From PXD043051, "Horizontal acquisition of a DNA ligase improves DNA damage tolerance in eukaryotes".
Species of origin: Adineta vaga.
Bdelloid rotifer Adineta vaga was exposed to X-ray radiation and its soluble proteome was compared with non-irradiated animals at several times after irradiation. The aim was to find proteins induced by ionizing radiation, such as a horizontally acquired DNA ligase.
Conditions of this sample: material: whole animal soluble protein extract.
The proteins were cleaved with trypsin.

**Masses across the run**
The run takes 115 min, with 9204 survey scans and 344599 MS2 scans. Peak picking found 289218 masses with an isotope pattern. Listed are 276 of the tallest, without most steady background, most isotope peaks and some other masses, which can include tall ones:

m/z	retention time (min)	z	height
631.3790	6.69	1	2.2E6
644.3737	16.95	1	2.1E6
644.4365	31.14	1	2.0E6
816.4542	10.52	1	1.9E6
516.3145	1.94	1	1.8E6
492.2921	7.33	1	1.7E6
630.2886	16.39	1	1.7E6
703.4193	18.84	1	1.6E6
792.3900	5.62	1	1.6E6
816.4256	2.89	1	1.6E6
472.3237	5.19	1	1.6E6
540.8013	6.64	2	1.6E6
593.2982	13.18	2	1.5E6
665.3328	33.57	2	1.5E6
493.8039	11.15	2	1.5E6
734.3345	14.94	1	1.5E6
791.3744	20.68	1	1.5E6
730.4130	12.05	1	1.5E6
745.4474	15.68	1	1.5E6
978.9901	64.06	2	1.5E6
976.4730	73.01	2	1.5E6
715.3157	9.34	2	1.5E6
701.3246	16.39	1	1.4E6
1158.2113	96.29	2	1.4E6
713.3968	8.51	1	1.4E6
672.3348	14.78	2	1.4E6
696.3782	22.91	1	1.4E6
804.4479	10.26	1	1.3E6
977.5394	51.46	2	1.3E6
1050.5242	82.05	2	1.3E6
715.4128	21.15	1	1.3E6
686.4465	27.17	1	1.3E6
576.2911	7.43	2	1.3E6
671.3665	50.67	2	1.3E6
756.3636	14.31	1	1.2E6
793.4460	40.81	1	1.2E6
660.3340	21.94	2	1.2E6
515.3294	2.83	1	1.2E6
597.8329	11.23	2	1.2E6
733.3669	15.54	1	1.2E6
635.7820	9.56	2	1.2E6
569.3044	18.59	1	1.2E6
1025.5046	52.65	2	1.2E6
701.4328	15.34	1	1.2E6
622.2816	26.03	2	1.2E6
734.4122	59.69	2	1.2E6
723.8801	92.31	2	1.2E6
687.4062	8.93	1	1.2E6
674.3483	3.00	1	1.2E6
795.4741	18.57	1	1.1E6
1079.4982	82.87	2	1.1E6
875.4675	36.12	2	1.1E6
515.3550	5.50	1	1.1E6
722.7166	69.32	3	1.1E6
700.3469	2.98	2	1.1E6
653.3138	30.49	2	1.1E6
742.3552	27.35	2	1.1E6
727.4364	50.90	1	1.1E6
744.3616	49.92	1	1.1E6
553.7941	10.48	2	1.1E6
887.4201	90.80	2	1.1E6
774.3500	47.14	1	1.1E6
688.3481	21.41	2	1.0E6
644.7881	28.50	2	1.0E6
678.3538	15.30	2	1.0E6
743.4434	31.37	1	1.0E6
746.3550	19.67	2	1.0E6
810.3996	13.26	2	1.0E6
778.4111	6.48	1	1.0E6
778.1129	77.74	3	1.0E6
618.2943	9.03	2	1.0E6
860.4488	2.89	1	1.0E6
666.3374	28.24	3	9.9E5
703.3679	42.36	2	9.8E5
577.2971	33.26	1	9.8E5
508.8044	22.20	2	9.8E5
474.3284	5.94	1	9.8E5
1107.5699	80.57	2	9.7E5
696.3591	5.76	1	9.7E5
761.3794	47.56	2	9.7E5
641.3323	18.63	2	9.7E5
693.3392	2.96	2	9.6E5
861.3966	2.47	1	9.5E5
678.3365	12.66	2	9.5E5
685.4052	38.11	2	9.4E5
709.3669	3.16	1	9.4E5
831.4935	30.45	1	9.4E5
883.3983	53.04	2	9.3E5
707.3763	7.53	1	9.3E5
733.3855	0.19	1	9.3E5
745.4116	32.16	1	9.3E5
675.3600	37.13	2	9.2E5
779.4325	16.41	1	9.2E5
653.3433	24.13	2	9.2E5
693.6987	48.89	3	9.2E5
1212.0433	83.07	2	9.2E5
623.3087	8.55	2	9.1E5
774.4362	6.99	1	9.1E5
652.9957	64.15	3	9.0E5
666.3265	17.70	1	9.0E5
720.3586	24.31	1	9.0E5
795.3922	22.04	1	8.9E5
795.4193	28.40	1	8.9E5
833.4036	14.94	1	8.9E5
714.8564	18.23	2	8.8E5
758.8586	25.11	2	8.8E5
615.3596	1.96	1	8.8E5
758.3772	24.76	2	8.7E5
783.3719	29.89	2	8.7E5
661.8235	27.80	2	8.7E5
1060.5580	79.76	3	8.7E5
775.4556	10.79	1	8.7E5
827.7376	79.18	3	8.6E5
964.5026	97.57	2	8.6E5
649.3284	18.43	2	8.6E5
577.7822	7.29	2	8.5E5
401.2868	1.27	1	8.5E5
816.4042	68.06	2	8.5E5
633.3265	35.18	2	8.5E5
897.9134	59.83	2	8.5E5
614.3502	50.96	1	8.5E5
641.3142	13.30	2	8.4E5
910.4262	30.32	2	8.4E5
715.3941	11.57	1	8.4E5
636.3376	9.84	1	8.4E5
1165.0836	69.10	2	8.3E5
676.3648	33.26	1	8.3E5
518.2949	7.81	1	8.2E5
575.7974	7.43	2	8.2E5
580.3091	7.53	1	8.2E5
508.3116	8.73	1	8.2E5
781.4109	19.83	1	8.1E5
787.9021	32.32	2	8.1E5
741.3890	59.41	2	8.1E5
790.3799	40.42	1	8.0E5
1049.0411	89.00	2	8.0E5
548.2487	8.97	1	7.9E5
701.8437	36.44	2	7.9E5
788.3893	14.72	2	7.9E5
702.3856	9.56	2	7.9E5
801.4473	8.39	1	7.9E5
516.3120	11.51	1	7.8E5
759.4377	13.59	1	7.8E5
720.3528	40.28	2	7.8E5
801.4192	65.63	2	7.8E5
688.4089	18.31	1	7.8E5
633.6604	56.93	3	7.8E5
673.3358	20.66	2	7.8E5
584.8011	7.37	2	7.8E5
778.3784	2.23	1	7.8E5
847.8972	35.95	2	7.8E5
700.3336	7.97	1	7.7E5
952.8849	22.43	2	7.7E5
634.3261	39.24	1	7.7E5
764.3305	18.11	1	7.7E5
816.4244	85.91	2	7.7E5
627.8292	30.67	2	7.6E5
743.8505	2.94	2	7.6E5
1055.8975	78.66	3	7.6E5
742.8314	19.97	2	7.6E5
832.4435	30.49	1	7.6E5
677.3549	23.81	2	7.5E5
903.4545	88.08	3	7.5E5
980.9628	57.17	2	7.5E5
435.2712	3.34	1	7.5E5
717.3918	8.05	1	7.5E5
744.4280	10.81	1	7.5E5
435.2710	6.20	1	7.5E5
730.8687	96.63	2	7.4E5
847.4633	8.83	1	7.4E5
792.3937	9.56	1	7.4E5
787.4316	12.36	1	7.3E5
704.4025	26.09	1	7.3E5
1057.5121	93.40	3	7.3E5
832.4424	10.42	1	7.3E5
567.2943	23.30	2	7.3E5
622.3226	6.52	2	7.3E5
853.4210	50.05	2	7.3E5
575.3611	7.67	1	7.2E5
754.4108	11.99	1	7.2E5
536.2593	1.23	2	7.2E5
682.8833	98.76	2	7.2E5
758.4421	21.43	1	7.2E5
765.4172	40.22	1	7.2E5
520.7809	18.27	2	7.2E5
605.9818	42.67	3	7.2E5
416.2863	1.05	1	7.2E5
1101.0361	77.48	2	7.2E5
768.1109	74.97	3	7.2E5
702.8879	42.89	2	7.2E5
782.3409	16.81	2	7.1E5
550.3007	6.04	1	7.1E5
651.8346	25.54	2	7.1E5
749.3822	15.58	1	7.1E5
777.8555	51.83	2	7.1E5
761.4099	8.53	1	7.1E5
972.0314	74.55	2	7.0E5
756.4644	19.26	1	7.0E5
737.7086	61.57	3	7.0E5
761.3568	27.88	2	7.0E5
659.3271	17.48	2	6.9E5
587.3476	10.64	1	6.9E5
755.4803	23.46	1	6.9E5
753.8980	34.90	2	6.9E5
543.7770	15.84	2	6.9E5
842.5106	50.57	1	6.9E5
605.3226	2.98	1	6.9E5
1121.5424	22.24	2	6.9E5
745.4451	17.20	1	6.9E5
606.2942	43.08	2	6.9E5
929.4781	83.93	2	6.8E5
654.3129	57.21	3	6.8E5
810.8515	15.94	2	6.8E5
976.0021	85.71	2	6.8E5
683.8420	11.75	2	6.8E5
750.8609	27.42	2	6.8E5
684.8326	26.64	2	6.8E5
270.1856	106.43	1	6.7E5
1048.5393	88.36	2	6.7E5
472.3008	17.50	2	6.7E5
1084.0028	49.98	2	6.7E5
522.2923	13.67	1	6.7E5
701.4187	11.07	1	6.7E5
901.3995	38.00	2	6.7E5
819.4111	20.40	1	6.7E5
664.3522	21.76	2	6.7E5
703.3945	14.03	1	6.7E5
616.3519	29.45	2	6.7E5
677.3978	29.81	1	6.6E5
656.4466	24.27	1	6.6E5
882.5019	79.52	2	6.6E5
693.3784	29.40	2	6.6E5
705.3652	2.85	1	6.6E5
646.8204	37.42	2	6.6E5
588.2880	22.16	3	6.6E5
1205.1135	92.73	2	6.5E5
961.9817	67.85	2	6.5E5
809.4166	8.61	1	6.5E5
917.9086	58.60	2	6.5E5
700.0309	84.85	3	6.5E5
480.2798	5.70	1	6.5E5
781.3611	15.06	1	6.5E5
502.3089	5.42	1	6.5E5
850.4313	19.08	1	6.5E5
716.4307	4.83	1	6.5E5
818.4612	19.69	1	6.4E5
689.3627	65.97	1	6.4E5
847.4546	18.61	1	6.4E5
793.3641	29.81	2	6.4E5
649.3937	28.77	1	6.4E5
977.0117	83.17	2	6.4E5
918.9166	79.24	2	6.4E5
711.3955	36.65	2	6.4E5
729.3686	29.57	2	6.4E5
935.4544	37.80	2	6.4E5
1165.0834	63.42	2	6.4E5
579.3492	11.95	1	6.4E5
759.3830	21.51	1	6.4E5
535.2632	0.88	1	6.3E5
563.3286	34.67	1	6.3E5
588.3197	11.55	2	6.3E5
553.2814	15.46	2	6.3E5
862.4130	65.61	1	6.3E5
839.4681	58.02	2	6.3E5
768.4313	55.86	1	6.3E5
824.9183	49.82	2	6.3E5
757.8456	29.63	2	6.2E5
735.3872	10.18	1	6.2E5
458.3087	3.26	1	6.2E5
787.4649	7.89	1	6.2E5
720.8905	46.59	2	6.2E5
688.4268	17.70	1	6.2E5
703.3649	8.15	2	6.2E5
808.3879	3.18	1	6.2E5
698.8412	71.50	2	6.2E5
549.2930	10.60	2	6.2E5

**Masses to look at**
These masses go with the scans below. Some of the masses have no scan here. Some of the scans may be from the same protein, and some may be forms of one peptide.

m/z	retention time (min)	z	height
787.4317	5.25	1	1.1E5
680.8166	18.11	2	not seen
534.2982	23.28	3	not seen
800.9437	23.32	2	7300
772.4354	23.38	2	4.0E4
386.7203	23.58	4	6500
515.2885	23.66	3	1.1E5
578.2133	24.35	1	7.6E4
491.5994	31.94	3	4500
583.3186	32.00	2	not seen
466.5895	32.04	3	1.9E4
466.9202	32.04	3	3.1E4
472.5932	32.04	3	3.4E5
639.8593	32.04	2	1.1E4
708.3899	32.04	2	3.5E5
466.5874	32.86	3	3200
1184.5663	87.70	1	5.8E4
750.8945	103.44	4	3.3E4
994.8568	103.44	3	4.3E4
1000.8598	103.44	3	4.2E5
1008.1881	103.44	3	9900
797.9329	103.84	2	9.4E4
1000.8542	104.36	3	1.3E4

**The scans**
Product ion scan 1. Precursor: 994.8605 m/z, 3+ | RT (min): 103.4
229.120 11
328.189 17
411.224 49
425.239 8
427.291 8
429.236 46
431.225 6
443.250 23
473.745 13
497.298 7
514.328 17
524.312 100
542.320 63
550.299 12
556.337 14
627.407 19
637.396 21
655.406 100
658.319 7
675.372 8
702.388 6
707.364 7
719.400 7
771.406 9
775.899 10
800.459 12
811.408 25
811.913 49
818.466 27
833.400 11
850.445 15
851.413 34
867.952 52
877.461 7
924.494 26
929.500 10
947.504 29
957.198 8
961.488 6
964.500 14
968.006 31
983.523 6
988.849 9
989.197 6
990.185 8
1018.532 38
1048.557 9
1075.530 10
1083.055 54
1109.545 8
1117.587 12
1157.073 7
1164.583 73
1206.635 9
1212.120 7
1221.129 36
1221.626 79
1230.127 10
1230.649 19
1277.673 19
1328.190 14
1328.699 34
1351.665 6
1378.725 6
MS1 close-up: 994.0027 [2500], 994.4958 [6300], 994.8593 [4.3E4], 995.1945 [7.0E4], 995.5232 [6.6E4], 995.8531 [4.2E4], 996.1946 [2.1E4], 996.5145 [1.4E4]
Peak annotations: b2 at 229.120, b3 at 328.189, b4-18 at 411.224, int LVTL at 427.291, b4 at 429.236, y8-18^2+ at 473.745, a5 at 514.328, b5-18 at 524.312, b5 at 542.320, a6 at 627.407, b6-18 at 637.396, b6 at 655.406, y14^2+ at 775.899, b7-18 at 800.459, y15^2+ at 811.408, b7 at 818.466, y7-18 at 833.400, y7 at 851.413, y16^2+ at 867.952, y17^2+ at 924.494, b8-18 at 929.500, b8 at 947.504, y8 at 964.500, y18^2+ at 968.006, precursor-18^3+ at 988.849, precursor-17^3+ at 989.197, y19^2+ at 1018.532, b9 at 1048.557, y9-18 at 1075.530, y20^2+ at 1083.055, b10-18 at 1117.587, y21^2+ at 1164.583, y10 at 1206.635, y22-18^2+ at 1212.120, y22^2+ at 1221.129, y22^2+ 13C at 1221.626, b11-18 at 1230.649, y11 at 1277.673, y24^2+ at 1328.190, y24^2+ 13C at 1328.699
Candidate: DLVTLLYETSLLAS(-18.01)GFALELPQQHADR, probability 65% or DLVTLLYETSLLASGFALE(-18.01)LPQQHADR, probability 20% or other, probability 15%
The site of the modification is ambiguous.
From: Hsp82 (B3G3X7, Adineta vaga)

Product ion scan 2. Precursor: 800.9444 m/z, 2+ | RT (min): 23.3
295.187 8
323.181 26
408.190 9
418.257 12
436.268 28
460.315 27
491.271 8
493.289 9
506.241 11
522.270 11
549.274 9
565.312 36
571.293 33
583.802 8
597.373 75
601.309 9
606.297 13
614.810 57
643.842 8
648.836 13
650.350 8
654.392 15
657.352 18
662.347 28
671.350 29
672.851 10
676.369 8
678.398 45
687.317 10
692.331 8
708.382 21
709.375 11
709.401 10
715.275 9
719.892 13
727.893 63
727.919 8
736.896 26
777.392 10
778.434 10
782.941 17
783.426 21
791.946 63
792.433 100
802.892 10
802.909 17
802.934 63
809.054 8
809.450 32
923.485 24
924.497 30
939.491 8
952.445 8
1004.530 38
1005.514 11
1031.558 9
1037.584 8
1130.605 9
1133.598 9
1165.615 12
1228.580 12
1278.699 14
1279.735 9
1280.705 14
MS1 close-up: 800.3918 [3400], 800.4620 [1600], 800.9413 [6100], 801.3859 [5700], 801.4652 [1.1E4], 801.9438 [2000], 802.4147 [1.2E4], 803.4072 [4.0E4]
Peak annotations: a2 at 295.187, b2 at 323.181, b3-18 at 418.257, b3 at 436.268, y4 at 460.315, b4 at 565.312, b9^2+ at 571.293, y5 at 597.373, b10-17^2+ at 606.297, b10^2+ at 614.810, b11-18^2+ at 662.347, b11^2+ at 671.350, b5 at 678.398, b12^2+ at 727.893, y12^2+ at 736.896, precursor-18^2+ at 791.946, b6 at 792.433, y7 at 809.450, y8 at 923.485, b8 at 1004.530, y10 at 1165.615, y11 at 1278.699
Candidate: KH(+57.02)LEINPDHSIIK, probability 35% or K(+57.02)HLEINPDHSIIK, probability 35% or other, probability 30%
The site of the modification is ambiguous.
From: Hsp82 (B3G3X7, Adineta vaga), if the peptide is right

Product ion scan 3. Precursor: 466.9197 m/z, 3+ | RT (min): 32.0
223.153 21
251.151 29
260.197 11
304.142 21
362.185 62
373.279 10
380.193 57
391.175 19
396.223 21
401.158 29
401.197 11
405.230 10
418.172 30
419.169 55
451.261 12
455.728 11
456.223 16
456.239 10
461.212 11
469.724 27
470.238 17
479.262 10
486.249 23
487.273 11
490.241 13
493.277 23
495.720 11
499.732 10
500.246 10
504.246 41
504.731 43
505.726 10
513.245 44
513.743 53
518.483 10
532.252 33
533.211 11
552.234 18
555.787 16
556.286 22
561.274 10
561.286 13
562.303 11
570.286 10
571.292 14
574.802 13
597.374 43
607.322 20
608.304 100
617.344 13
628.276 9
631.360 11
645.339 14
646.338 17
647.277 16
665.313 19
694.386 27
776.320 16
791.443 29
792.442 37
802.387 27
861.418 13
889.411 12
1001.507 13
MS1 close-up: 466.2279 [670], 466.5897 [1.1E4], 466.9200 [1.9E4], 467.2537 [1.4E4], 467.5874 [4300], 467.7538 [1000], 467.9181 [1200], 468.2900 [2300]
Peak annotations: a2 at 223.153, b2 at 251.151, y2 at 260.197, b3-18 at 362.185, y3 at 373.279, b3 at 380.193, y7-18^2+ at 396.223, y7^2+ at 405.230, b8-18^2+ at 461.212, b4 at 493.277, b9-18^2+ at 504.731, b9^2+ at 513.743, b10-18^2+ at 561.274, b10^2+ at 570.286, y10^2+ at 574.802, y5 at 597.374, y6-18 at 694.386, y7-18 at 791.443
Candidate: HLEIN(-17.03)PDHSIIK, probability 75% or other, probability 25%
From: Hsp82 (B3G3X7, Adineta vaga), if the peptide is right

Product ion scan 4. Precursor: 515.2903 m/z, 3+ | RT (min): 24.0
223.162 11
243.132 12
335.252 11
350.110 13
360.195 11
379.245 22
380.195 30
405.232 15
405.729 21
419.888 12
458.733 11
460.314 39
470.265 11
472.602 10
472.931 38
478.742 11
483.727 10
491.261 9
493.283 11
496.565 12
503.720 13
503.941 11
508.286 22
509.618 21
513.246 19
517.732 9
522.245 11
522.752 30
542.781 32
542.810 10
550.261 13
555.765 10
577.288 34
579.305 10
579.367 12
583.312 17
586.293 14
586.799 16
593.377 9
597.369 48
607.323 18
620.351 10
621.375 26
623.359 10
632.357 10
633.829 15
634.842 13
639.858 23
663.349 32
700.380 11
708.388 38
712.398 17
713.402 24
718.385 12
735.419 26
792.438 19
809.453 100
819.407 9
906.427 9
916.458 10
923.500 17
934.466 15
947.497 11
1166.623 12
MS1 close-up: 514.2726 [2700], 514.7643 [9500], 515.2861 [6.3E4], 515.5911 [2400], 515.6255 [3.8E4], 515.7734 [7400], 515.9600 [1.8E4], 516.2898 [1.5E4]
Peak annotations: b3 at 379.245, int HLE at 380.195, y7^2+ at 405.232, y4 at 460.314, int LEIN at 470.265, b4-17 at 491.261, b4 at 508.286, precursor-17^3+ at 509.618, b9^2+ at 542.781, int PDHSI at 550.261, b10-18^2+ at 577.288, y5-18 at 579.367, y10^2+ at 583.312, b10^2+ at 586.293, b10^2+ 13C at 586.799, a5 at 593.377, y5 at 597.369, b5 at 621.375, b11-18^2+ at 633.829, y11^2+ at 639.858, int PDHSII at 663.349, y12^2+ at 708.388, y6 at 712.398, b6-17 at 718.385, b6 at 735.419, y7-17 at 792.438, y7 at 809.453, y8 at 923.500, b8 at 947.497
Candidate: KHLEINPDHSIIK, probability 99%
From: Hsp82 (B3G3X7, Adineta vaga)

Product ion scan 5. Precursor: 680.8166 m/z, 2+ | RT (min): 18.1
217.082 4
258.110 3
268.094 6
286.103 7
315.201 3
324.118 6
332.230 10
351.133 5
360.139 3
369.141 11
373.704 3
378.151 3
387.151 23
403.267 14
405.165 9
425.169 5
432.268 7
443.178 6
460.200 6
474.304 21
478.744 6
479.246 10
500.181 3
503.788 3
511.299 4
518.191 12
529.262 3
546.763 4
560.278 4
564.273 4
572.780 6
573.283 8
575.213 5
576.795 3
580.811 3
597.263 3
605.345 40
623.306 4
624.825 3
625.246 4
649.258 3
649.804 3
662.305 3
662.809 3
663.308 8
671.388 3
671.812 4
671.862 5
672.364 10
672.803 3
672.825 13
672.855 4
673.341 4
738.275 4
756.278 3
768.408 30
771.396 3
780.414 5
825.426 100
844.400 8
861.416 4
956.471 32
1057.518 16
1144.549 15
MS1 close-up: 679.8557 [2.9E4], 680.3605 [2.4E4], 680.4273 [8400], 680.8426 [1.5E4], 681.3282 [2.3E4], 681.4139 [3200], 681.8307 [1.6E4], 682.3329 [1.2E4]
Peak annotations: b2 at 217.082, b3-18 at 286.103, y2-17 at 315.201, y2 at 332.230, b4-18 at 387.151, y3 at 403.267, b4 at 405.165, y4 at 474.304, b5-18 at 518.191, y9^2+ at 529.262, y10^2+ at 572.780, b6-18 at 575.213, y5 at 605.345, y11^2+ at 623.306, precursor-18^2+ at 671.812, b7-18 at 738.275, y6 at 768.408, y7 at 825.426, y8 at 956.471, y9 at 1057.518, y10 at 1144.549
Candidate: DTSTMGYMAAK(+57.02)K, probability 70% or other, probability 30%
From: Hsp82 (B3G3X7, Adineta vaga), if the peptide is right

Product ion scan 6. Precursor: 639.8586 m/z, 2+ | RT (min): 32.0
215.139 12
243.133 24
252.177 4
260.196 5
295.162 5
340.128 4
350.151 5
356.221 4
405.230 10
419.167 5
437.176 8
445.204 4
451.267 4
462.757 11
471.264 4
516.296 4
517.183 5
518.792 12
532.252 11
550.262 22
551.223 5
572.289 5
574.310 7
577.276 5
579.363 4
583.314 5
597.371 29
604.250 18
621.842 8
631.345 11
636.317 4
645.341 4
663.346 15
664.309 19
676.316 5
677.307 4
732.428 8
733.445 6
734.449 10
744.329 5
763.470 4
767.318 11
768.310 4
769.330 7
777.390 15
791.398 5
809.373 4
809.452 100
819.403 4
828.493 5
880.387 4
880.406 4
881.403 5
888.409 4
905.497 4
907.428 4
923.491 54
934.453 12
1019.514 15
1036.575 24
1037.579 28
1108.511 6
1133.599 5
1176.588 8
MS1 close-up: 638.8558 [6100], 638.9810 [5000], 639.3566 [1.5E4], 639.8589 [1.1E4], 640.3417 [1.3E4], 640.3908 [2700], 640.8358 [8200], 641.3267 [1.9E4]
Compared with scan 4, the neutral mass is about 265.15 Da lighter. Recurring here: scan 4's y5, y7, y7^2+, y8 and y10^2+. Shifted by that mass: scan 4's b4 to 243.133 (b2 here), b5 to 356.221 (b3 here).
Peak annotations: a2 at 215.139, b2 at 243.133, y2 at 260.196, b3 at 356.221, y7^2+ at 405.230, int PDHS at 437.176, b8-17^2+ at 445.204, int HSII at 451.267, y9^2+ at 518.792, int PDHSI at 550.262, y10-18^2+ at 574.310, y5-18 at 579.363, y10^2+ at 583.314, y5 at 597.371, precursor-17^2+ at 631.345, int PDHSII at 663.346, a7 at 791.398, y7 at 809.452, b7 at 819.403, b8-18 at 888.409, y8 at 923.491, b9 at 1019.514, y9 at 1036.575, y9 13C at 1037.579
Candidate: LEINPDHSIIK, probability 99%
From: Hsp82 (B3G3X7, Adineta vaga)

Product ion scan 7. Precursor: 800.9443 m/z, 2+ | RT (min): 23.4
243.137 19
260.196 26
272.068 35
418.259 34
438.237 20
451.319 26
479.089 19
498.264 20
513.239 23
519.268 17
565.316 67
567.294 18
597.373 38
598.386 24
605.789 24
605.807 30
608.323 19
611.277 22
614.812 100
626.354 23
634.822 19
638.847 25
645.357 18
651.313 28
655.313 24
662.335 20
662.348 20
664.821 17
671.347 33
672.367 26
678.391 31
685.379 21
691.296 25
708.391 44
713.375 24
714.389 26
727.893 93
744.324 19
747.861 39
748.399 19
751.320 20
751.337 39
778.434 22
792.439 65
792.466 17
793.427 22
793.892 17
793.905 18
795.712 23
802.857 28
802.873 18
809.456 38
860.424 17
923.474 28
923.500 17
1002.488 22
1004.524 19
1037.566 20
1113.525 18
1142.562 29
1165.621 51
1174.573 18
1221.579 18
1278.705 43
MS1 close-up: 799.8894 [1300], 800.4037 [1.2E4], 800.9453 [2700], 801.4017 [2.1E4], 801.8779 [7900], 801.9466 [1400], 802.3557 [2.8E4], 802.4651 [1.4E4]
Compared with scan 4, the neutral mass is about 57.02 Da heavier. Shared peaks include scan 4's y5, y7, y8 and y12^2+. Moved by the same mass, divided by the ion's charge: that scan's b4 to 565.316, b5 to 678.391, b6 to 792.439, b8 to 1004.524, b10^2+ to 614.812.
Peak annotations: int LE at 243.137, y2 at 260.196, b3-18 at 418.259, b4 at 565.316, y5 at 597.373, b10-18^2+ at 605.807, b10^2+ at 614.812, b11-18^2+ at 662.348, b11^2+ at 671.347, b5 at 678.391, y12^2+ at 708.391, b12^2+ at 727.893, b6 at 792.439, y7 at 809.456, y8 at 923.500, b8 at 1004.524, y10 at 1165.621, y11 at 1278.705
Candidate: K(+57.02)HLEINPDHSIIK, probability 85% or other, probability 15%
From: Hsp82 (B3G3X7, Adineta vaga)

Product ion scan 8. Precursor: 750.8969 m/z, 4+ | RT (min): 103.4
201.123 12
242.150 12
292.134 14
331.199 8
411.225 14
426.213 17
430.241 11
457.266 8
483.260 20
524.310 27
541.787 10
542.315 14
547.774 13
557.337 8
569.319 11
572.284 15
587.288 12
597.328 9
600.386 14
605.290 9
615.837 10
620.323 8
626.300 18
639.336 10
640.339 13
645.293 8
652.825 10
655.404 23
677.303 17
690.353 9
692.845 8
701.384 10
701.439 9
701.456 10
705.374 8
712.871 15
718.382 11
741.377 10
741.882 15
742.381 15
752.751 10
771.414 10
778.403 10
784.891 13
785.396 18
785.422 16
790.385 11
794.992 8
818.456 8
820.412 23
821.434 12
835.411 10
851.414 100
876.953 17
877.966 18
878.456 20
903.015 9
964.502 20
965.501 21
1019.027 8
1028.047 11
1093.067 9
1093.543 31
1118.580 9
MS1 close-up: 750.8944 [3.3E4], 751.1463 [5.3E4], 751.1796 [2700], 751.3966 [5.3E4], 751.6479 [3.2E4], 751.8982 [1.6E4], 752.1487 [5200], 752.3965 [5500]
Peak annotations: a2 at 201.123, b4-18 at 411.225, y7^2+ at 426.213, b5-18 at 524.310, b5 at 542.315, y5 at 626.300, y11^2+ at 639.336, b6 at 655.404, int PQQHAD at 677.303, y12^2+ at 712.871, y13^2+ at 741.377, y13^2+ 13C at 741.882, y13^2+ 13C2 at 742.381, y14^2+ at 784.891, y14^2+ 13C at 785.396, b7 at 818.456, y15^2+ at 820.412, y7 at 851.414, y16^2+ at 876.953, y8 at 964.502, y8 13C at 965.501, y19-17^2+ at 1019.027, y9 at 1093.543
Candidate: DLVTLLYETSLLASGFALELPQQHADR, probability 99%
From: Hsp82 (B3G3X7, Adineta vaga)

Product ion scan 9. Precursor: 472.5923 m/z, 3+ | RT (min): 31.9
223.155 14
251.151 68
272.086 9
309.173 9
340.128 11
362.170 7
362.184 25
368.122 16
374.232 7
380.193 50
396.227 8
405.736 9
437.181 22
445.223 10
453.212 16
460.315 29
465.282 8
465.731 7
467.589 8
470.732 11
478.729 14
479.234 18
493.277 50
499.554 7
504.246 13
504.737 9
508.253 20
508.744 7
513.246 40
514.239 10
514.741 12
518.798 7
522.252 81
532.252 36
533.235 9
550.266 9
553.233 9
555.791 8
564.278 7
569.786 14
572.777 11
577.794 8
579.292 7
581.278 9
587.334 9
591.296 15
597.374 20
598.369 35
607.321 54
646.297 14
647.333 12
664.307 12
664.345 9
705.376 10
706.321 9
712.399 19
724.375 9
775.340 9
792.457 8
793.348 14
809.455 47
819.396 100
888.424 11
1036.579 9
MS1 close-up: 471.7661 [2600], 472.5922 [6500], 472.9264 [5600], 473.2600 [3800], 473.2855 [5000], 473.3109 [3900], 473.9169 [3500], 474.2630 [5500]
Against scan 4, this peptide measures about 128.09 Da lighter. Recurring here: that scan's y4, y5, y6 and y7. Moved by the same mass: that scan's b3 to 251.151 (b2 here), b4 to 380.193 (b3 here), b5 to 493.277 (b4 here), b6 to 607.321 (b5 here), b8 to 819.396 (b7 here).
Peak annotations: a2 at 223.155, b2 at 251.151, int DHS at 340.128, b3-18 at 362.184, b3 at 380.193, y7-18^2+ at 396.227, int PDHS at 437.181, int DHSI at 453.212, y4 at 460.315, a4 at 465.282, b8^2+ at 478.729, b4 at 493.277, b9-18^2+ at 513.246, y9^2+ at 518.798, b9^2+ at 522.252, int PDHSI at 550.266, b10-18^2+ at 569.786, y5 at 597.374, b5 at 607.321, y6 at 712.399, y7 at 809.455, b7 at 819.396, y9 at 1036.579
Candidate: HLEINPDHSIIK, probability 99%
From: Hsp82 (B3G3X7, Adineta vaga)

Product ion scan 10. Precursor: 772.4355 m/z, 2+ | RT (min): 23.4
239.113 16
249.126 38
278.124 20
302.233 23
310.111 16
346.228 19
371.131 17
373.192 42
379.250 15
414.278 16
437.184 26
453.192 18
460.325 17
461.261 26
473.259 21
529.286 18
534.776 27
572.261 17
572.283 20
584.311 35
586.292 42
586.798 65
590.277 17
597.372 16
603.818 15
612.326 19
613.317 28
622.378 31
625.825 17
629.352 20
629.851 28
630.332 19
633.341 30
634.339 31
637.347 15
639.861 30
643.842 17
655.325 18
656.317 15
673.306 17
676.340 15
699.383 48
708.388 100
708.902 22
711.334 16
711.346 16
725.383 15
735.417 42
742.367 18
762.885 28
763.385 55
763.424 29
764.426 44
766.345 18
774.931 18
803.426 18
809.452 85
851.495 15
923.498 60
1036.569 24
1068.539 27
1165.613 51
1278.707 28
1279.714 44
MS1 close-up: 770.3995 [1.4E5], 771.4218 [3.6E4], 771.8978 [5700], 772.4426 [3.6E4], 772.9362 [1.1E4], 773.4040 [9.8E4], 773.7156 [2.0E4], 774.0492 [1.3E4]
The same neutral mass as scan 4, in a different charge state. Recurring here: that scan's b3, b6, b10^2+, y5, y7, y8, y11^2+ and y12^2+.
Peak annotations: b3 at 379.250, b10^2+ at 586.292, y5 at 597.372, y11^2+ at 639.861, b12^2+ at 699.383, y12^2+ at 708.388, b6 at 735.417, precursor-18^2+ at 763.424, y7 at 809.452, y8 at 923.498, y10 at 1165.613, y11 at 1278.707
Candidate: KHLEINPDHSIIK, probability 99%
From: Hsp82 (B3G3X7, Adineta vaga)

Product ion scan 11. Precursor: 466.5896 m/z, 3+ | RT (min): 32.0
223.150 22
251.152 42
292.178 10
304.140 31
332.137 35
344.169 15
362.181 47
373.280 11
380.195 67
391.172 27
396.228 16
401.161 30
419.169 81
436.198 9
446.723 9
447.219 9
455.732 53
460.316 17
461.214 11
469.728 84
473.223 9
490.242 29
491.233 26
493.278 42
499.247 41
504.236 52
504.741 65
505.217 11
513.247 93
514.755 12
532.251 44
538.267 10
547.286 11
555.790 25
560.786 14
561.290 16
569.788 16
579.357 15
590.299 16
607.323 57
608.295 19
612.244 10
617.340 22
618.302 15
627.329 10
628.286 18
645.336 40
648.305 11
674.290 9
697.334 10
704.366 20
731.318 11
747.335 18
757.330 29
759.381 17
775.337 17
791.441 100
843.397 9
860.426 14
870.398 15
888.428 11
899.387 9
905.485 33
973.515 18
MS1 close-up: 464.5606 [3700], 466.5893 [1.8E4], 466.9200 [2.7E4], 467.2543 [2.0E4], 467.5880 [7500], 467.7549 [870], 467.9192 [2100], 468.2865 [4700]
Against scan 9, this peptide measures about 18.01 Da lighter. Recurring here: that scan's b2, b3, b4, b5 and y4. Moved by the same mass, divided by the ion's charge: scan 9's b8^2+ to 469.728, b9^2+ to 513.247, y7 to 791.441.
Peak annotations: b2 at 251.152, int PD(-18.01)H at 332.137, b3-18 at 362.181, y3 at 373.280, b3 at 380.195, y7^2+ at 396.228, int PD(-18.01)HS at 419.169, y4 at 460.316, b8-17^2+ at 461.214, b8^2+ at 469.728, b4 at 493.278, b9-18^2+ at 504.236, b9-18^2+ 13C at 504.741, b9^2+ at 513.247, int PD(-18.01)HSI at 532.251, b10-18^2+ at 560.786, b10-18^2+ 13C at 561.290, b10^2+ at 569.788, y5-18 at 579.357, b5-17 at 590.299, b5 at 607.323, int PD(-18.01)HSII at 645.336, b6 at 704.366, y7 at 791.441, y8 at 905.485
Candidate: HLEINPD(-18.01)HSIIK, probability 75% or other, probability 25%
From: Hsp82 (B3G3X7, Adineta vaga), if the peptide is right

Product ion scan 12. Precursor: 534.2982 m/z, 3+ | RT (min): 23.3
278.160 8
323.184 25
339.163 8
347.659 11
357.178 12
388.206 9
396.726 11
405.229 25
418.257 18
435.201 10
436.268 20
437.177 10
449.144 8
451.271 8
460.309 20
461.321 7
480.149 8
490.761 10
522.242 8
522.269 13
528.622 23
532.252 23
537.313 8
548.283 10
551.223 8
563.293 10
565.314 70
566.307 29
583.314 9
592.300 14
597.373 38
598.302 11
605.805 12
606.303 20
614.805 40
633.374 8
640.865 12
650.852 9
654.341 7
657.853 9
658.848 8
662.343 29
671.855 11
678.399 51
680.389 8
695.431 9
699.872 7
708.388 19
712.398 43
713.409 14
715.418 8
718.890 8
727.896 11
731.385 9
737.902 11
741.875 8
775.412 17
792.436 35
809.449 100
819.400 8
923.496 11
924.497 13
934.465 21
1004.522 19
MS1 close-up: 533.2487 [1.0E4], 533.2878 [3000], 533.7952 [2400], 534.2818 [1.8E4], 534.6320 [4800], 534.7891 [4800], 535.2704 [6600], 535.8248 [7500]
Same neutral mass as scan 7, at another charge and at about the same time. The peaks in common include scan 7's b6, b8, b10^2+, b12^2+, y5, y7, y8 and y12^2+.
Peak annotations: b2 at 323.184, int EIN at 357.178, b6-17^2+ at 388.206, b6^2+ at 396.726, y7^2+ at 405.229, b3-18 at 418.257, b3 at 436.268, int PDHS at 437.177, y4 at 460.309, precursor-17^3+ at 528.622, a4 at 537.313, b4-17 at 548.283, b4 at 565.314, y10^2+ at 583.314, y5 at 597.373, b10-18^2+ at 605.805, b10-17^2+ at 606.303, b10^2+ at 614.805, b11-18^2+ at 662.343, b5 at 678.399, y12-17^2+ at 699.872, y12^2+ at 708.388, y6 at 712.398, b12-18^2+ at 718.890, b12^2+ at 727.896, b6-17 at 775.412, b6 at 792.436, y7 at 809.449, y8 at 923.496, b8 at 1004.522
Candidate: K(+57.02)HLEINPDHSIIK, probability 70% or (+57.02)-KHLEINPDHSIIK, probability 15% or other, probability 15%
The site of the modification is ambiguous.
From: Hsp82 (B3G3X7, Adineta vaga)

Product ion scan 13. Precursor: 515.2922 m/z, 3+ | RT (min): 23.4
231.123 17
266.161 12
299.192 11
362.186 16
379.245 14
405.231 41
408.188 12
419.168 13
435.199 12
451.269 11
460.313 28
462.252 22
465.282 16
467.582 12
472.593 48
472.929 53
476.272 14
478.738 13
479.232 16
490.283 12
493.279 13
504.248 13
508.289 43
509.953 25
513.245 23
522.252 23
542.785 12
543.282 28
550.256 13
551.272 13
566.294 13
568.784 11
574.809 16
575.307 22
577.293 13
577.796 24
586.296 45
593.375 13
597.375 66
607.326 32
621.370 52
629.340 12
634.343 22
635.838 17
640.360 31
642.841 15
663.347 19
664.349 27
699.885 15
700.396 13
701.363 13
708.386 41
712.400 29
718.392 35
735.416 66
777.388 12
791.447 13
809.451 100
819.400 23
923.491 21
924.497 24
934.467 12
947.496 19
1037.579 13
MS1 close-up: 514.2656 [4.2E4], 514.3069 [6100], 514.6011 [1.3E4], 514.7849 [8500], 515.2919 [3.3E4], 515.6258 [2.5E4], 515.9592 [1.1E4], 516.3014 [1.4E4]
The same neutral mass as scan 10, at another charge and at about the same time. Shared peaks include that scan's b3, b6, b10^2+, y5, y7, y8 and y12^2+.
Peak annotations: b2 at 266.161, y5^2+ at 299.192, b3 at 379.245, y7^2+ at 405.231, int HSII at 451.269, y4 at 460.313, y8^2+ at 462.252, y12^3+ at 472.593, y12^3+ 13C at 472.929, b4-18 at 490.283, int HLEI at 493.279, b4 at 508.289, b9^2+ at 542.785, y10-17^2+ at 574.809, b10-18^2+ at 577.293, b10^2+ at 586.296, a5 at 593.375, y5 at 597.375, b5 at 621.370, b11^2+ at 642.841, int PDHSII at 663.347, y12^2+ at 708.386, y6 at 712.400, b6-17 at 718.392, b6 at 735.416, y7-18 at 791.447, y7 at 809.451, y8 at 923.491, y8 13C at 924.497, b8 at 947.496
Candidate: KHLEINPDHSIIK, probability 99%
From: Hsp82 (B3G3X7, Adineta vaga)

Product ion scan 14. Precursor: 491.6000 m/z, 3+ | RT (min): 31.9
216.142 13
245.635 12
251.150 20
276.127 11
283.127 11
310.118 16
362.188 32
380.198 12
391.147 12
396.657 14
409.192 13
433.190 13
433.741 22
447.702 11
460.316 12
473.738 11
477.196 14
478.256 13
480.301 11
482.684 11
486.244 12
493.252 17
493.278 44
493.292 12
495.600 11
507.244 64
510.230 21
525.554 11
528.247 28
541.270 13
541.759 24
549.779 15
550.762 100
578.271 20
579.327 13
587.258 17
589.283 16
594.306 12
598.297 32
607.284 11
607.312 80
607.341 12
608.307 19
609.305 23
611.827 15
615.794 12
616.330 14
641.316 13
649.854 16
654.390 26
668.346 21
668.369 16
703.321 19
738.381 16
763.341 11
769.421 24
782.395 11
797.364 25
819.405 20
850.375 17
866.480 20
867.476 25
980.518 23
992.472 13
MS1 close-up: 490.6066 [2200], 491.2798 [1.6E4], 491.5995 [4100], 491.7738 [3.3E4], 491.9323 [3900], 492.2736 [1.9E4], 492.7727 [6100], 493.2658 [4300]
Relative to scan 9, the neutral mass is about 57.02 Da heavier. Recurring here: scan 9's b2, b3, b4, b5, b7 and y4. Moved by the same mass, divided by the ion's charge: scan 9's b8^2+ to 507.244, b9^2+ to 550.762, y5 to 654.390, y6 to 769.421, y7 to 866.480.
Peak annotations: b2 at 251.150, int DH(+57.02) at 310.118, b3-18 at 362.188, b3 at 380.198, y7^2+ at 433.741, y4 at 460.316, b4 at 493.278, b8^2+ at 507.244, int DH(+57.02)SI at 510.230, b9-18^2+ at 541.759, b9^2+ at 550.762, a5 at 579.327, b10-18^2+ at 598.297, int PDH(+57.02)SI at 607.284, b5 at 607.312, y10^2+ at 611.827, y5 at 654.390, y11^2+ at 668.369, y6 at 769.421, b7 at 819.405, y7 at 866.480, y8 at 980.518
Candidate: HLEINPDH(+57.02)SIIK, probability 90%
From: Hsp82 (B3G3X7, Adineta vaga)

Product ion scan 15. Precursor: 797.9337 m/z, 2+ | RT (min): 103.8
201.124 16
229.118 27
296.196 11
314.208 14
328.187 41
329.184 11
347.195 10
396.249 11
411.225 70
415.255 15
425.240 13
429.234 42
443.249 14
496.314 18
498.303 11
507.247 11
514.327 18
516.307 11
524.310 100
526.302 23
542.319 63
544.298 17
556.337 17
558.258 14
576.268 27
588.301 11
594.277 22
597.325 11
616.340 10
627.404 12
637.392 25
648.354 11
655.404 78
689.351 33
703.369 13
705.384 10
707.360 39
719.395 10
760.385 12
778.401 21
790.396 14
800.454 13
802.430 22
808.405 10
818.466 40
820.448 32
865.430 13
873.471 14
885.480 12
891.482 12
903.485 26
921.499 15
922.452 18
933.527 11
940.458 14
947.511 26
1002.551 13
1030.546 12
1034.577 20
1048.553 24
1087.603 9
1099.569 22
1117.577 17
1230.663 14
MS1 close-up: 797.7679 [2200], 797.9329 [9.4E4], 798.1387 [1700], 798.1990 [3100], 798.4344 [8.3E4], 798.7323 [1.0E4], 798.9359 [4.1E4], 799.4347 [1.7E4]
Compared with scan 8, the neutral mass is about 1405.71 Da lighter. Recurring here: scan 8's b5, b6 and b7.
Peak annotations: a2 at 201.124, b2 at 229.118, int LVT-18 at 296.196, int LVT at 314.208, b3 at 328.187, y4-18 at 329.184, y4 at 347.195, b4-18 at 411.225, int TSLL at 415.255, b4 at 429.234, int LYET at 507.247, a5 at 514.327, b5-18 at 524.310, b5 at 542.319, a6 at 627.404, b6-18 at 637.392, y7 at 648.354, b6 at 655.404, b7-18 at 800.454, b7 at 818.466, y9-18 at 922.452, y9 at 940.458, b8 at 947.511, b9-18 at 1030.546, b9 at 1048.553, b10-18 at 1117.577, b11-18 at 1230.663
Candidate: DLVTLLYETSLLASG, probability 99%
From: Hsp82 (B3G3X7, Adineta vaga)

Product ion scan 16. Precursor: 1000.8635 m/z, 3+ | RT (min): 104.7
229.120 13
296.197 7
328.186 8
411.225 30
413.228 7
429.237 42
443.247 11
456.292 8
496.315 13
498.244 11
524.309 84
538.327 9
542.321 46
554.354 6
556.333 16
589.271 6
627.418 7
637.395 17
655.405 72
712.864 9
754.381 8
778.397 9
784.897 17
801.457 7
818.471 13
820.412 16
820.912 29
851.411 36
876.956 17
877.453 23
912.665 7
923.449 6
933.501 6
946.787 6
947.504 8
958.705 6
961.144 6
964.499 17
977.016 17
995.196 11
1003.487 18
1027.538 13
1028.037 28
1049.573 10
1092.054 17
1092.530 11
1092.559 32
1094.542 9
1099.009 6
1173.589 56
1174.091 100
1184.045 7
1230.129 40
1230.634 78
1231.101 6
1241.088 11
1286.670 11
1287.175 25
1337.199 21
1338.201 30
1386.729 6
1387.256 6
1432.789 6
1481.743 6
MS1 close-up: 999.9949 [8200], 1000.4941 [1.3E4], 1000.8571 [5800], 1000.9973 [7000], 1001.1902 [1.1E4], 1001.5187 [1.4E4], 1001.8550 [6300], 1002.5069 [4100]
Same neutral mass as scan 8, at another charge. Shared peaks include that scan's b6, b7, y7, y8, y12^2+, y14^2+, y15^2+ and y16^2+.
Peak annotations: b2 at 229.120, b3 at 328.186, b4-18 at 411.225, b4 at 429.237, y4 at 498.244, b5-18 at 524.309, b5 at 542.321, b6-18 at 637.395, b6 at 655.405, y12^2+ at 712.864, y14^2+ at 784.897, b7 at 818.471, y15^2+ at 820.412, y15^2+ 13C at 820.912, y7 at 851.411, y16^2+ at 876.956, y16^2+ 13C at 877.453, y17^2+ at 933.501, b8 at 947.504, y8 at 964.499, y18^2+ at 977.016, precursor-17^3+ at 995.196, y19^2+ at 1027.538, y19^2+ 13C at 1028.037, y20^2+ at 1092.054, y20^2+ 13C at 1092.559, y21^2+ at 1173.589, y21^2+ 13C at 1174.091, y22^2+ at 1230.129, y22^2+ 13C at 1230.634, y23^2+ at 1286.670, y23^2+ 13C at 1287.175, y24^2+ at 1337.199, y25^2+ at 1386.729, b13 at 1432.789, y13 at 1481.743
Candidate: DLVTLLYETSLLASGFALELPQQHADR, probability 99%
From: Hsp82 (B3G3X7, Adineta vaga)

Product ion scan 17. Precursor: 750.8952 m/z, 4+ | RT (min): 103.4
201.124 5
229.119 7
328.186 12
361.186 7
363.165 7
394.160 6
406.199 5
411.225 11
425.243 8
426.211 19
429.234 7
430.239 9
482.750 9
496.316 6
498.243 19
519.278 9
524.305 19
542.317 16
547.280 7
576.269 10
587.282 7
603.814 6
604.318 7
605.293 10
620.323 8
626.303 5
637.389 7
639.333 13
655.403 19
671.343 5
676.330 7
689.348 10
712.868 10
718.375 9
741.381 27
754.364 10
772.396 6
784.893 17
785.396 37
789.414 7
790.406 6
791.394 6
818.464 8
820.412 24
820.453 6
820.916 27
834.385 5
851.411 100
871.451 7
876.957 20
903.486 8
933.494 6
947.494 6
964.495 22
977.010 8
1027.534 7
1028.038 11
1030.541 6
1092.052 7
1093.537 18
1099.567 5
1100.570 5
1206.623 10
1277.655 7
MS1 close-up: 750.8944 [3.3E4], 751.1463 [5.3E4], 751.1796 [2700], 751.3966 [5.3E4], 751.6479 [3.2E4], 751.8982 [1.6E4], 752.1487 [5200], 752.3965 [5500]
Same precursor as scan 8 and at about the same time. The peaks in common include that scan's y8, y9, y11^2+, y12^2+, y13^2+, y14^2+, y15^2+ and y16^2+.
Peak annotations: a2 at 201.124, b2 at 229.119, b3 at 328.186, y3 at 361.186, int ASGF at 363.165, int YET at 394.160, int LYE at 406.199, b4-18 at 411.225, y7^2+ at 426.211, b4 at 429.234, y8^2+ at 482.750, y4 at 498.243, int LLYE at 519.278, b5-18 at 524.305, b5 at 542.317, y10^2+ at 603.814, y10^2+ 13C at 604.318, y5 at 626.303, b6-18 at 637.389, y11^2+ at 639.333, b6 at 655.403, y12^2+ at 712.868, y13^2+ at 741.381, y6 at 754.364, y14^2+ at 784.893, b7 at 818.464, y15^2+ at 820.412, y15^2+ 13C at 820.916, y7-17 at 834.385, y7 at 851.411, y16^2+ at 876.957, y17^2+ at 933.494, y8 at 964.495, y18^2+ at 977.010, y19^2+ at 1027.534, y19^2+ 13C at 1028.038, b9-18 at 1030.541, y20^2+ at 1092.052, y9 at 1093.537, y10 at 1206.623, y11 at 1277.655
Candidate: DLVTLLYETSLLASGFALELPQQHADR, probability 99%
From: Hsp82 (B3G3X7, Adineta vaga)

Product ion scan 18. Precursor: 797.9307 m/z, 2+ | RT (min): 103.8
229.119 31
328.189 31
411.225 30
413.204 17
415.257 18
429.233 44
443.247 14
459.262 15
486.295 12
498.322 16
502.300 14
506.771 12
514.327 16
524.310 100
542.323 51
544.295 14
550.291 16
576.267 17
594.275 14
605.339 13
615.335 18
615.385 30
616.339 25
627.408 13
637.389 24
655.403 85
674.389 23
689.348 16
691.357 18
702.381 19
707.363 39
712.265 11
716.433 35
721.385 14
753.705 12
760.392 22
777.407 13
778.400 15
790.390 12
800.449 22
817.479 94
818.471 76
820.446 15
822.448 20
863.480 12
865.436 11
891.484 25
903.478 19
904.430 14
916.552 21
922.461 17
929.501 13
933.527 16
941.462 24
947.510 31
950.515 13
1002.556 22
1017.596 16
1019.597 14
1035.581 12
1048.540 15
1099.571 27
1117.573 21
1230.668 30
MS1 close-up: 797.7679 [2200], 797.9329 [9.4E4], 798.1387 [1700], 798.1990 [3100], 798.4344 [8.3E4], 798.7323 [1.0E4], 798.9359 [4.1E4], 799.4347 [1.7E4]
Same precursor as scan 15 and at about the same time. Shared peaks include scan 15's b2, b3, b4, b5, b6, b7, b8 and b9.
Peak annotations: b2 at 229.119, b3 at 328.189, b4-18 at 411.225, int TSLL at 415.257, b4 at 429.233, a5 at 514.327, b5-18 at 524.310, b5 at 542.323, a6 at 627.408, b6-18 at 637.389, b6 at 655.403, y8 at 777.407, b7-18 at 800.449, b7 at 818.471, y9-18 at 922.461, b8-18 at 929.501, b8 at 947.510, b9 at 1048.540, b10-18 at 1117.573, b11-18 at 1230.668
Candidate: DLVTLLYETSLLASG, probability 99%
From: Hsp82 (B3G3X7, Adineta vaga)

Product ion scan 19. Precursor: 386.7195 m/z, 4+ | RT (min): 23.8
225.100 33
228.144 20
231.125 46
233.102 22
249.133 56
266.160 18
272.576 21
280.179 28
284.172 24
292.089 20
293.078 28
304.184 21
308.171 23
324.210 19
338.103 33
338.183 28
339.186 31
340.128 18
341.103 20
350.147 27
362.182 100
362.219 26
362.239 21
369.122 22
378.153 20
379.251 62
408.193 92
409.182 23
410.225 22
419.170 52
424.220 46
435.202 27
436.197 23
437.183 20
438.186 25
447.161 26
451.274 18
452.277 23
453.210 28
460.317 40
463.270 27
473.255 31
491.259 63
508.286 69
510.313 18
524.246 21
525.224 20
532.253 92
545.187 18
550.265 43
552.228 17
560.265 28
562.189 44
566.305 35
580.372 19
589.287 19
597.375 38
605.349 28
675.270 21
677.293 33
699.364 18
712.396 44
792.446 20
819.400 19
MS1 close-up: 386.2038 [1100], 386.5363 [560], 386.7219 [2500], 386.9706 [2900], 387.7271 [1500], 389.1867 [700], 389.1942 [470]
Same neutral mass as scan 4, at another charge and at about the same time. The peaks in common include scan 4's b3, b4, y4, y5 and y6.
Peak annotations: b2-17 at 249.133, b2 at 266.160, int HSI at 338.183, int DHS at 340.128, int PDH at 350.147, b3-17 at 362.219, b3 at 379.251, int DHSI at 453.210, y4 at 460.317, b4-17 at 491.259, b4 at 508.286, int PDHSI at 550.265, y5 at 597.375, y6 at 712.396
Candidate: KHLEINPDHSIIK, probability 98%
From: Hsp82 (B3G3X7, Adineta vaga)

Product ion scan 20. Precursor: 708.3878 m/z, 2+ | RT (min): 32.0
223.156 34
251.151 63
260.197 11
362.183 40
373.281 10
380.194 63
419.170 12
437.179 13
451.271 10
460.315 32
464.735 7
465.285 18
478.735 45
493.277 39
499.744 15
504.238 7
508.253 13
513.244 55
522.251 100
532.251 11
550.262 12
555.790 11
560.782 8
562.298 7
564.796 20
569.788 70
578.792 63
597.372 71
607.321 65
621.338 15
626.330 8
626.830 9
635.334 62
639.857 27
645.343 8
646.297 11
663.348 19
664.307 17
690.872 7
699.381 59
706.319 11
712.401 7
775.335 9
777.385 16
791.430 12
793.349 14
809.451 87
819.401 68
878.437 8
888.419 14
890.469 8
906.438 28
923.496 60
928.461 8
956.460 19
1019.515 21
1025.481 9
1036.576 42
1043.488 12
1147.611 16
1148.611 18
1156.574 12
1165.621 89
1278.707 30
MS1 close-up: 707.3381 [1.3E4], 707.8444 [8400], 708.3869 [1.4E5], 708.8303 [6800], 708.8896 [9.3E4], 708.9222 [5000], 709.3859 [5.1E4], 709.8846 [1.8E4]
The same neutral mass as scan 9, in a different charge state and at about the same time. Recurring here: scan 9's b7, b8^2+, b9^2+, y4, y5, y6, y7 and y9.
Peak annotations: a2 at 223.156, b2 at 251.151, y2 at 260.197, b3-18 at 362.183, y3 at 373.281, b3 at 380.194, int PDHS at 437.179, y4 at 460.315, a4 at 465.285, b8^2+ at 478.735, b4 at 493.277, b9-18^2+ at 513.244, b9^2+ at 522.251, int PDHSI at 550.262, b10-18^2+ at 569.788, b10^2+ at 578.792, y5 at 597.372, b5 at 607.321, b11-18^2+ at 626.330, b11-18^2+ 13C at 626.830, b11^2+ at 635.334, y11^2+ at 639.857, int PDHSII at 663.348, precursor-18^2+ at 699.381, y6 at 712.401, y7 at 809.451, b7 at 819.401, y8 at 923.496, a8 at 928.461, b8 at 956.460, b9-18 at 1025.481, y9 at 1036.576, b9 at 1043.488, y10-18 at 1147.611, y10-18 13C at 1148.611, b10 at 1156.574, y10 at 1165.621, y11 at 1278.707
Candidate: HLEINPDHSIIK, probability 99%
From: Hsp82 (B3G3X7, Adineta vaga)

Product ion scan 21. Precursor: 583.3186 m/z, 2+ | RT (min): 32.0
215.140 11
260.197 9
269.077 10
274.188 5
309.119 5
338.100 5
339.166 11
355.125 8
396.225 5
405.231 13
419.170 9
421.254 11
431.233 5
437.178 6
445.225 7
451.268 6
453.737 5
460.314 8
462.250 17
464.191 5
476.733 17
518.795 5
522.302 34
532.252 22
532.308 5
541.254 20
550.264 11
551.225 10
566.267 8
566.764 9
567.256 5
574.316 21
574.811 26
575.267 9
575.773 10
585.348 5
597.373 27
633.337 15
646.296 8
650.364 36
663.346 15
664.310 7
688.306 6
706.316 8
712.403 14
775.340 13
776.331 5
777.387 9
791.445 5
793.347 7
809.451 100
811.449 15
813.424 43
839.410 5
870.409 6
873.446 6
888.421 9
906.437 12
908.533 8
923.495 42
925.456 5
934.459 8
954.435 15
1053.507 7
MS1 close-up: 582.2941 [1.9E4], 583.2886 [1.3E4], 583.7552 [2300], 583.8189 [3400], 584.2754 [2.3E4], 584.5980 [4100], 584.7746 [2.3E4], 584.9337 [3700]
Compared with scan 6, this peptide measures about 113.08 Da lighter. Recurring here: that scan's y2, y5, y7, y7^2+, y8 and y9^2+. Moved by the same mass: scan 6's b7 to 706.316 (b6 here), b9 to 906.437 (b8 here).
Peak annotations: a2 at 215.140, y2 at 260.197, b3-18 at 339.166, y7-18^2+ at 396.225, y7^2+ at 405.231, int PDHS at 437.178, int HSII at 451.268, y8-17^2+ at 453.737, y4 at 460.314, y8^2+ at 462.250, int NPDH at 464.191, y9^2+ at 518.795, int PDHSI at 550.264, precursor-18^2+ at 574.316, y5 at 597.373, int PDHSII at 663.346, b6-18 at 688.306, b6 at 706.316, y6 at 712.403, b7-18 at 775.340, b7-17 at 776.331, y7-18 at 791.445, b7 at 793.347, y7 at 809.451, b8-18 at 888.421, b8 at 906.437, y8 at 923.495
Candidate: EINPDHSIIK, probability 99%
From: Hsp82 (B3G3X7, Adineta vaga)

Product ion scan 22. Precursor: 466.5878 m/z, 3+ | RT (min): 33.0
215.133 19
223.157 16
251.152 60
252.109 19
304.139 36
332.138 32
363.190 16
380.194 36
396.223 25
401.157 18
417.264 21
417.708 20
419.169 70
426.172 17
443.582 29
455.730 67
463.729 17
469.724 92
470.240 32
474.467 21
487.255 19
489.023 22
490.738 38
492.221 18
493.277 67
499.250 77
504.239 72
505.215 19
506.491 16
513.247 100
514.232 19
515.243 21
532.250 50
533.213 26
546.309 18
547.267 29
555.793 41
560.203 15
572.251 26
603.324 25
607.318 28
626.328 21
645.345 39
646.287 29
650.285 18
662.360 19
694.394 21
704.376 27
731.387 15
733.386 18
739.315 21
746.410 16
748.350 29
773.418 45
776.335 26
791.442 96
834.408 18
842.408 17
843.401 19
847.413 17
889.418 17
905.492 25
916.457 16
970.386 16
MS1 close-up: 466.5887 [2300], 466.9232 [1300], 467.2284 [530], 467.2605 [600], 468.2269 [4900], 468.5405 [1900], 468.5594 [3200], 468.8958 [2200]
Compared with scan 9, this peptide measures about 18.01 Da lighter. The peaks in common include that scan's b2, b3, b4 and b5. Moved by the same mass, divided by the ion's charge: that scan's b8^2+ to 469.724, b9^2+ to 513.247, y6 to 694.394, y7 to 791.442.
Peak annotations: a2 at 223.157, b2 at 251.152, int PD(-18.01)H at 332.138, b3 at 380.194, y7^2+ at 396.223, int PD(-18.01)HS at 419.169, b8^2+ at 469.724, b4 at 493.277, b9-18^2+ at 504.239, b9^2+ at 513.247, int PD(-18.01)HSI at 532.250, b5 at 607.318, b11^2+ at 626.328, y6 at 694.394, b6 at 704.376, y7-18 at 773.418, y7 at 791.442, y8 at 905.492
Candidate: HLEINPD(-18.01)HSIIK, probability 60% or HLEINPDHS(-18.01)IIK, probability 25%
The site of the modification is ambiguous.
From: Hsp82 (B3G3X7, Adineta vaga)

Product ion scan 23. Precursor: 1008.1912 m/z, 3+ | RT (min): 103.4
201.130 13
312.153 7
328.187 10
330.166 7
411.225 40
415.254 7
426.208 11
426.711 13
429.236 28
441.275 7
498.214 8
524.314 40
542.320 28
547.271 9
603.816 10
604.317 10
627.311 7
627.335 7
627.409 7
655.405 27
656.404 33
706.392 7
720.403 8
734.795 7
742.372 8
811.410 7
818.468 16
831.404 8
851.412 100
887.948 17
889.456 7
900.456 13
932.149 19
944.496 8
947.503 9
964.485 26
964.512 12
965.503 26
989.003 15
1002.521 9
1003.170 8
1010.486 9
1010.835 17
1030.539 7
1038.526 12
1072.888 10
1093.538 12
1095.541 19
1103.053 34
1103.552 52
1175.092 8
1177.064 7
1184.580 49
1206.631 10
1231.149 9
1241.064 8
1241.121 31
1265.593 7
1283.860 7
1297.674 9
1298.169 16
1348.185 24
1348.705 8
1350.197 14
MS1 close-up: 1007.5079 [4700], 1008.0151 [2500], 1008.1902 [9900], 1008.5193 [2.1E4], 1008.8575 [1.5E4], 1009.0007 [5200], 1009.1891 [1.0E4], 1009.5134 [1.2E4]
Peak annotations: none made
Candidate: unidentified

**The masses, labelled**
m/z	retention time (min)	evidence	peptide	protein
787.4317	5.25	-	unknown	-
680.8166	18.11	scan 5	DTSTMGYMAAK(+57.02)K (uncertain)	Hsp82 (B3G3X7), if the peptide is right
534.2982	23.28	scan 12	K(+57.02)HLEINPDHSIIK (site uncertain)	Hsp82 (B3G3X7)
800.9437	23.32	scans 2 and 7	K(+57.02)HLEINPDHSIIK	Hsp82 (B3G3X7)
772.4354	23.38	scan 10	KHLEINPDHSIIK	Hsp82 (B3G3X7)
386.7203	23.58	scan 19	KHLEINPDHSIIK	Hsp82 (B3G3X7)
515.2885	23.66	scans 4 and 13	KHLEINPDHSIIK	Hsp82 (B3G3X7)
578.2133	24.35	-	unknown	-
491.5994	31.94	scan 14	HLEINPDH(+57.02)SIIK	Hsp82 (B3G3X7)
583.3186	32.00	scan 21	EINPDHSIIK	Hsp82 (B3G3X7)
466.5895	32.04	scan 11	HLEINPD(-18.01)HSIIK (uncertain)	Hsp82 (B3G3X7), if the peptide is right
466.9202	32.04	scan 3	HLEIN(-17.03)PDHSIIK (uncertain)	Hsp82 (B3G3X7), if the peptide is right
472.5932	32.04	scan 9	HLEINPDHSIIK	Hsp82 (B3G3X7)
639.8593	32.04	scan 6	LEINPDHSIIK	Hsp82 (B3G3X7)
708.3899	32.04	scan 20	HLEINPDHSIIK	Hsp82 (B3G3X7)
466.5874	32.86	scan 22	HLEINPD(-18.01)HSIIK (site uncertain)	Hsp82 (B3G3X7)
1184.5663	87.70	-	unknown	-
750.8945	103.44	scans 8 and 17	DLVTLLYETSLLASGFALELPQQHADR	Hsp82 (B3G3X7)
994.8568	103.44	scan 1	DLVTLLYETSLLAS(-18.01)GFALELPQQHADR (site uncertain)	Hsp82 (B3G3X7)
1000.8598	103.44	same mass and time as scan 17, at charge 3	DLVTLLYETSLLASGFALELPQQHADR	Hsp82 (B3G3X7)
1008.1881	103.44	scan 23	unknown	-
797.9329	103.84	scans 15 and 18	DLVTLLYETSLLASG	Hsp82 (B3G3X7)
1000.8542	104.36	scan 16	DLVTLLYETSLLASGFALELPQQHADR	Hsp82 (B3G3X7)

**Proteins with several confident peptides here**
- Scans 1, 4, 6, 7, 8, 9, 10, 12, 13, 14, 15, 16, 17, 18, 19, 20, 21 and 22: 6 peptides of Hsp82 (B3G3X7, Adineta vaga). These scans cover residues 626-638 and 655-681 of its 734 residues. Scans 2, 3, 5 and 11 may belong here too.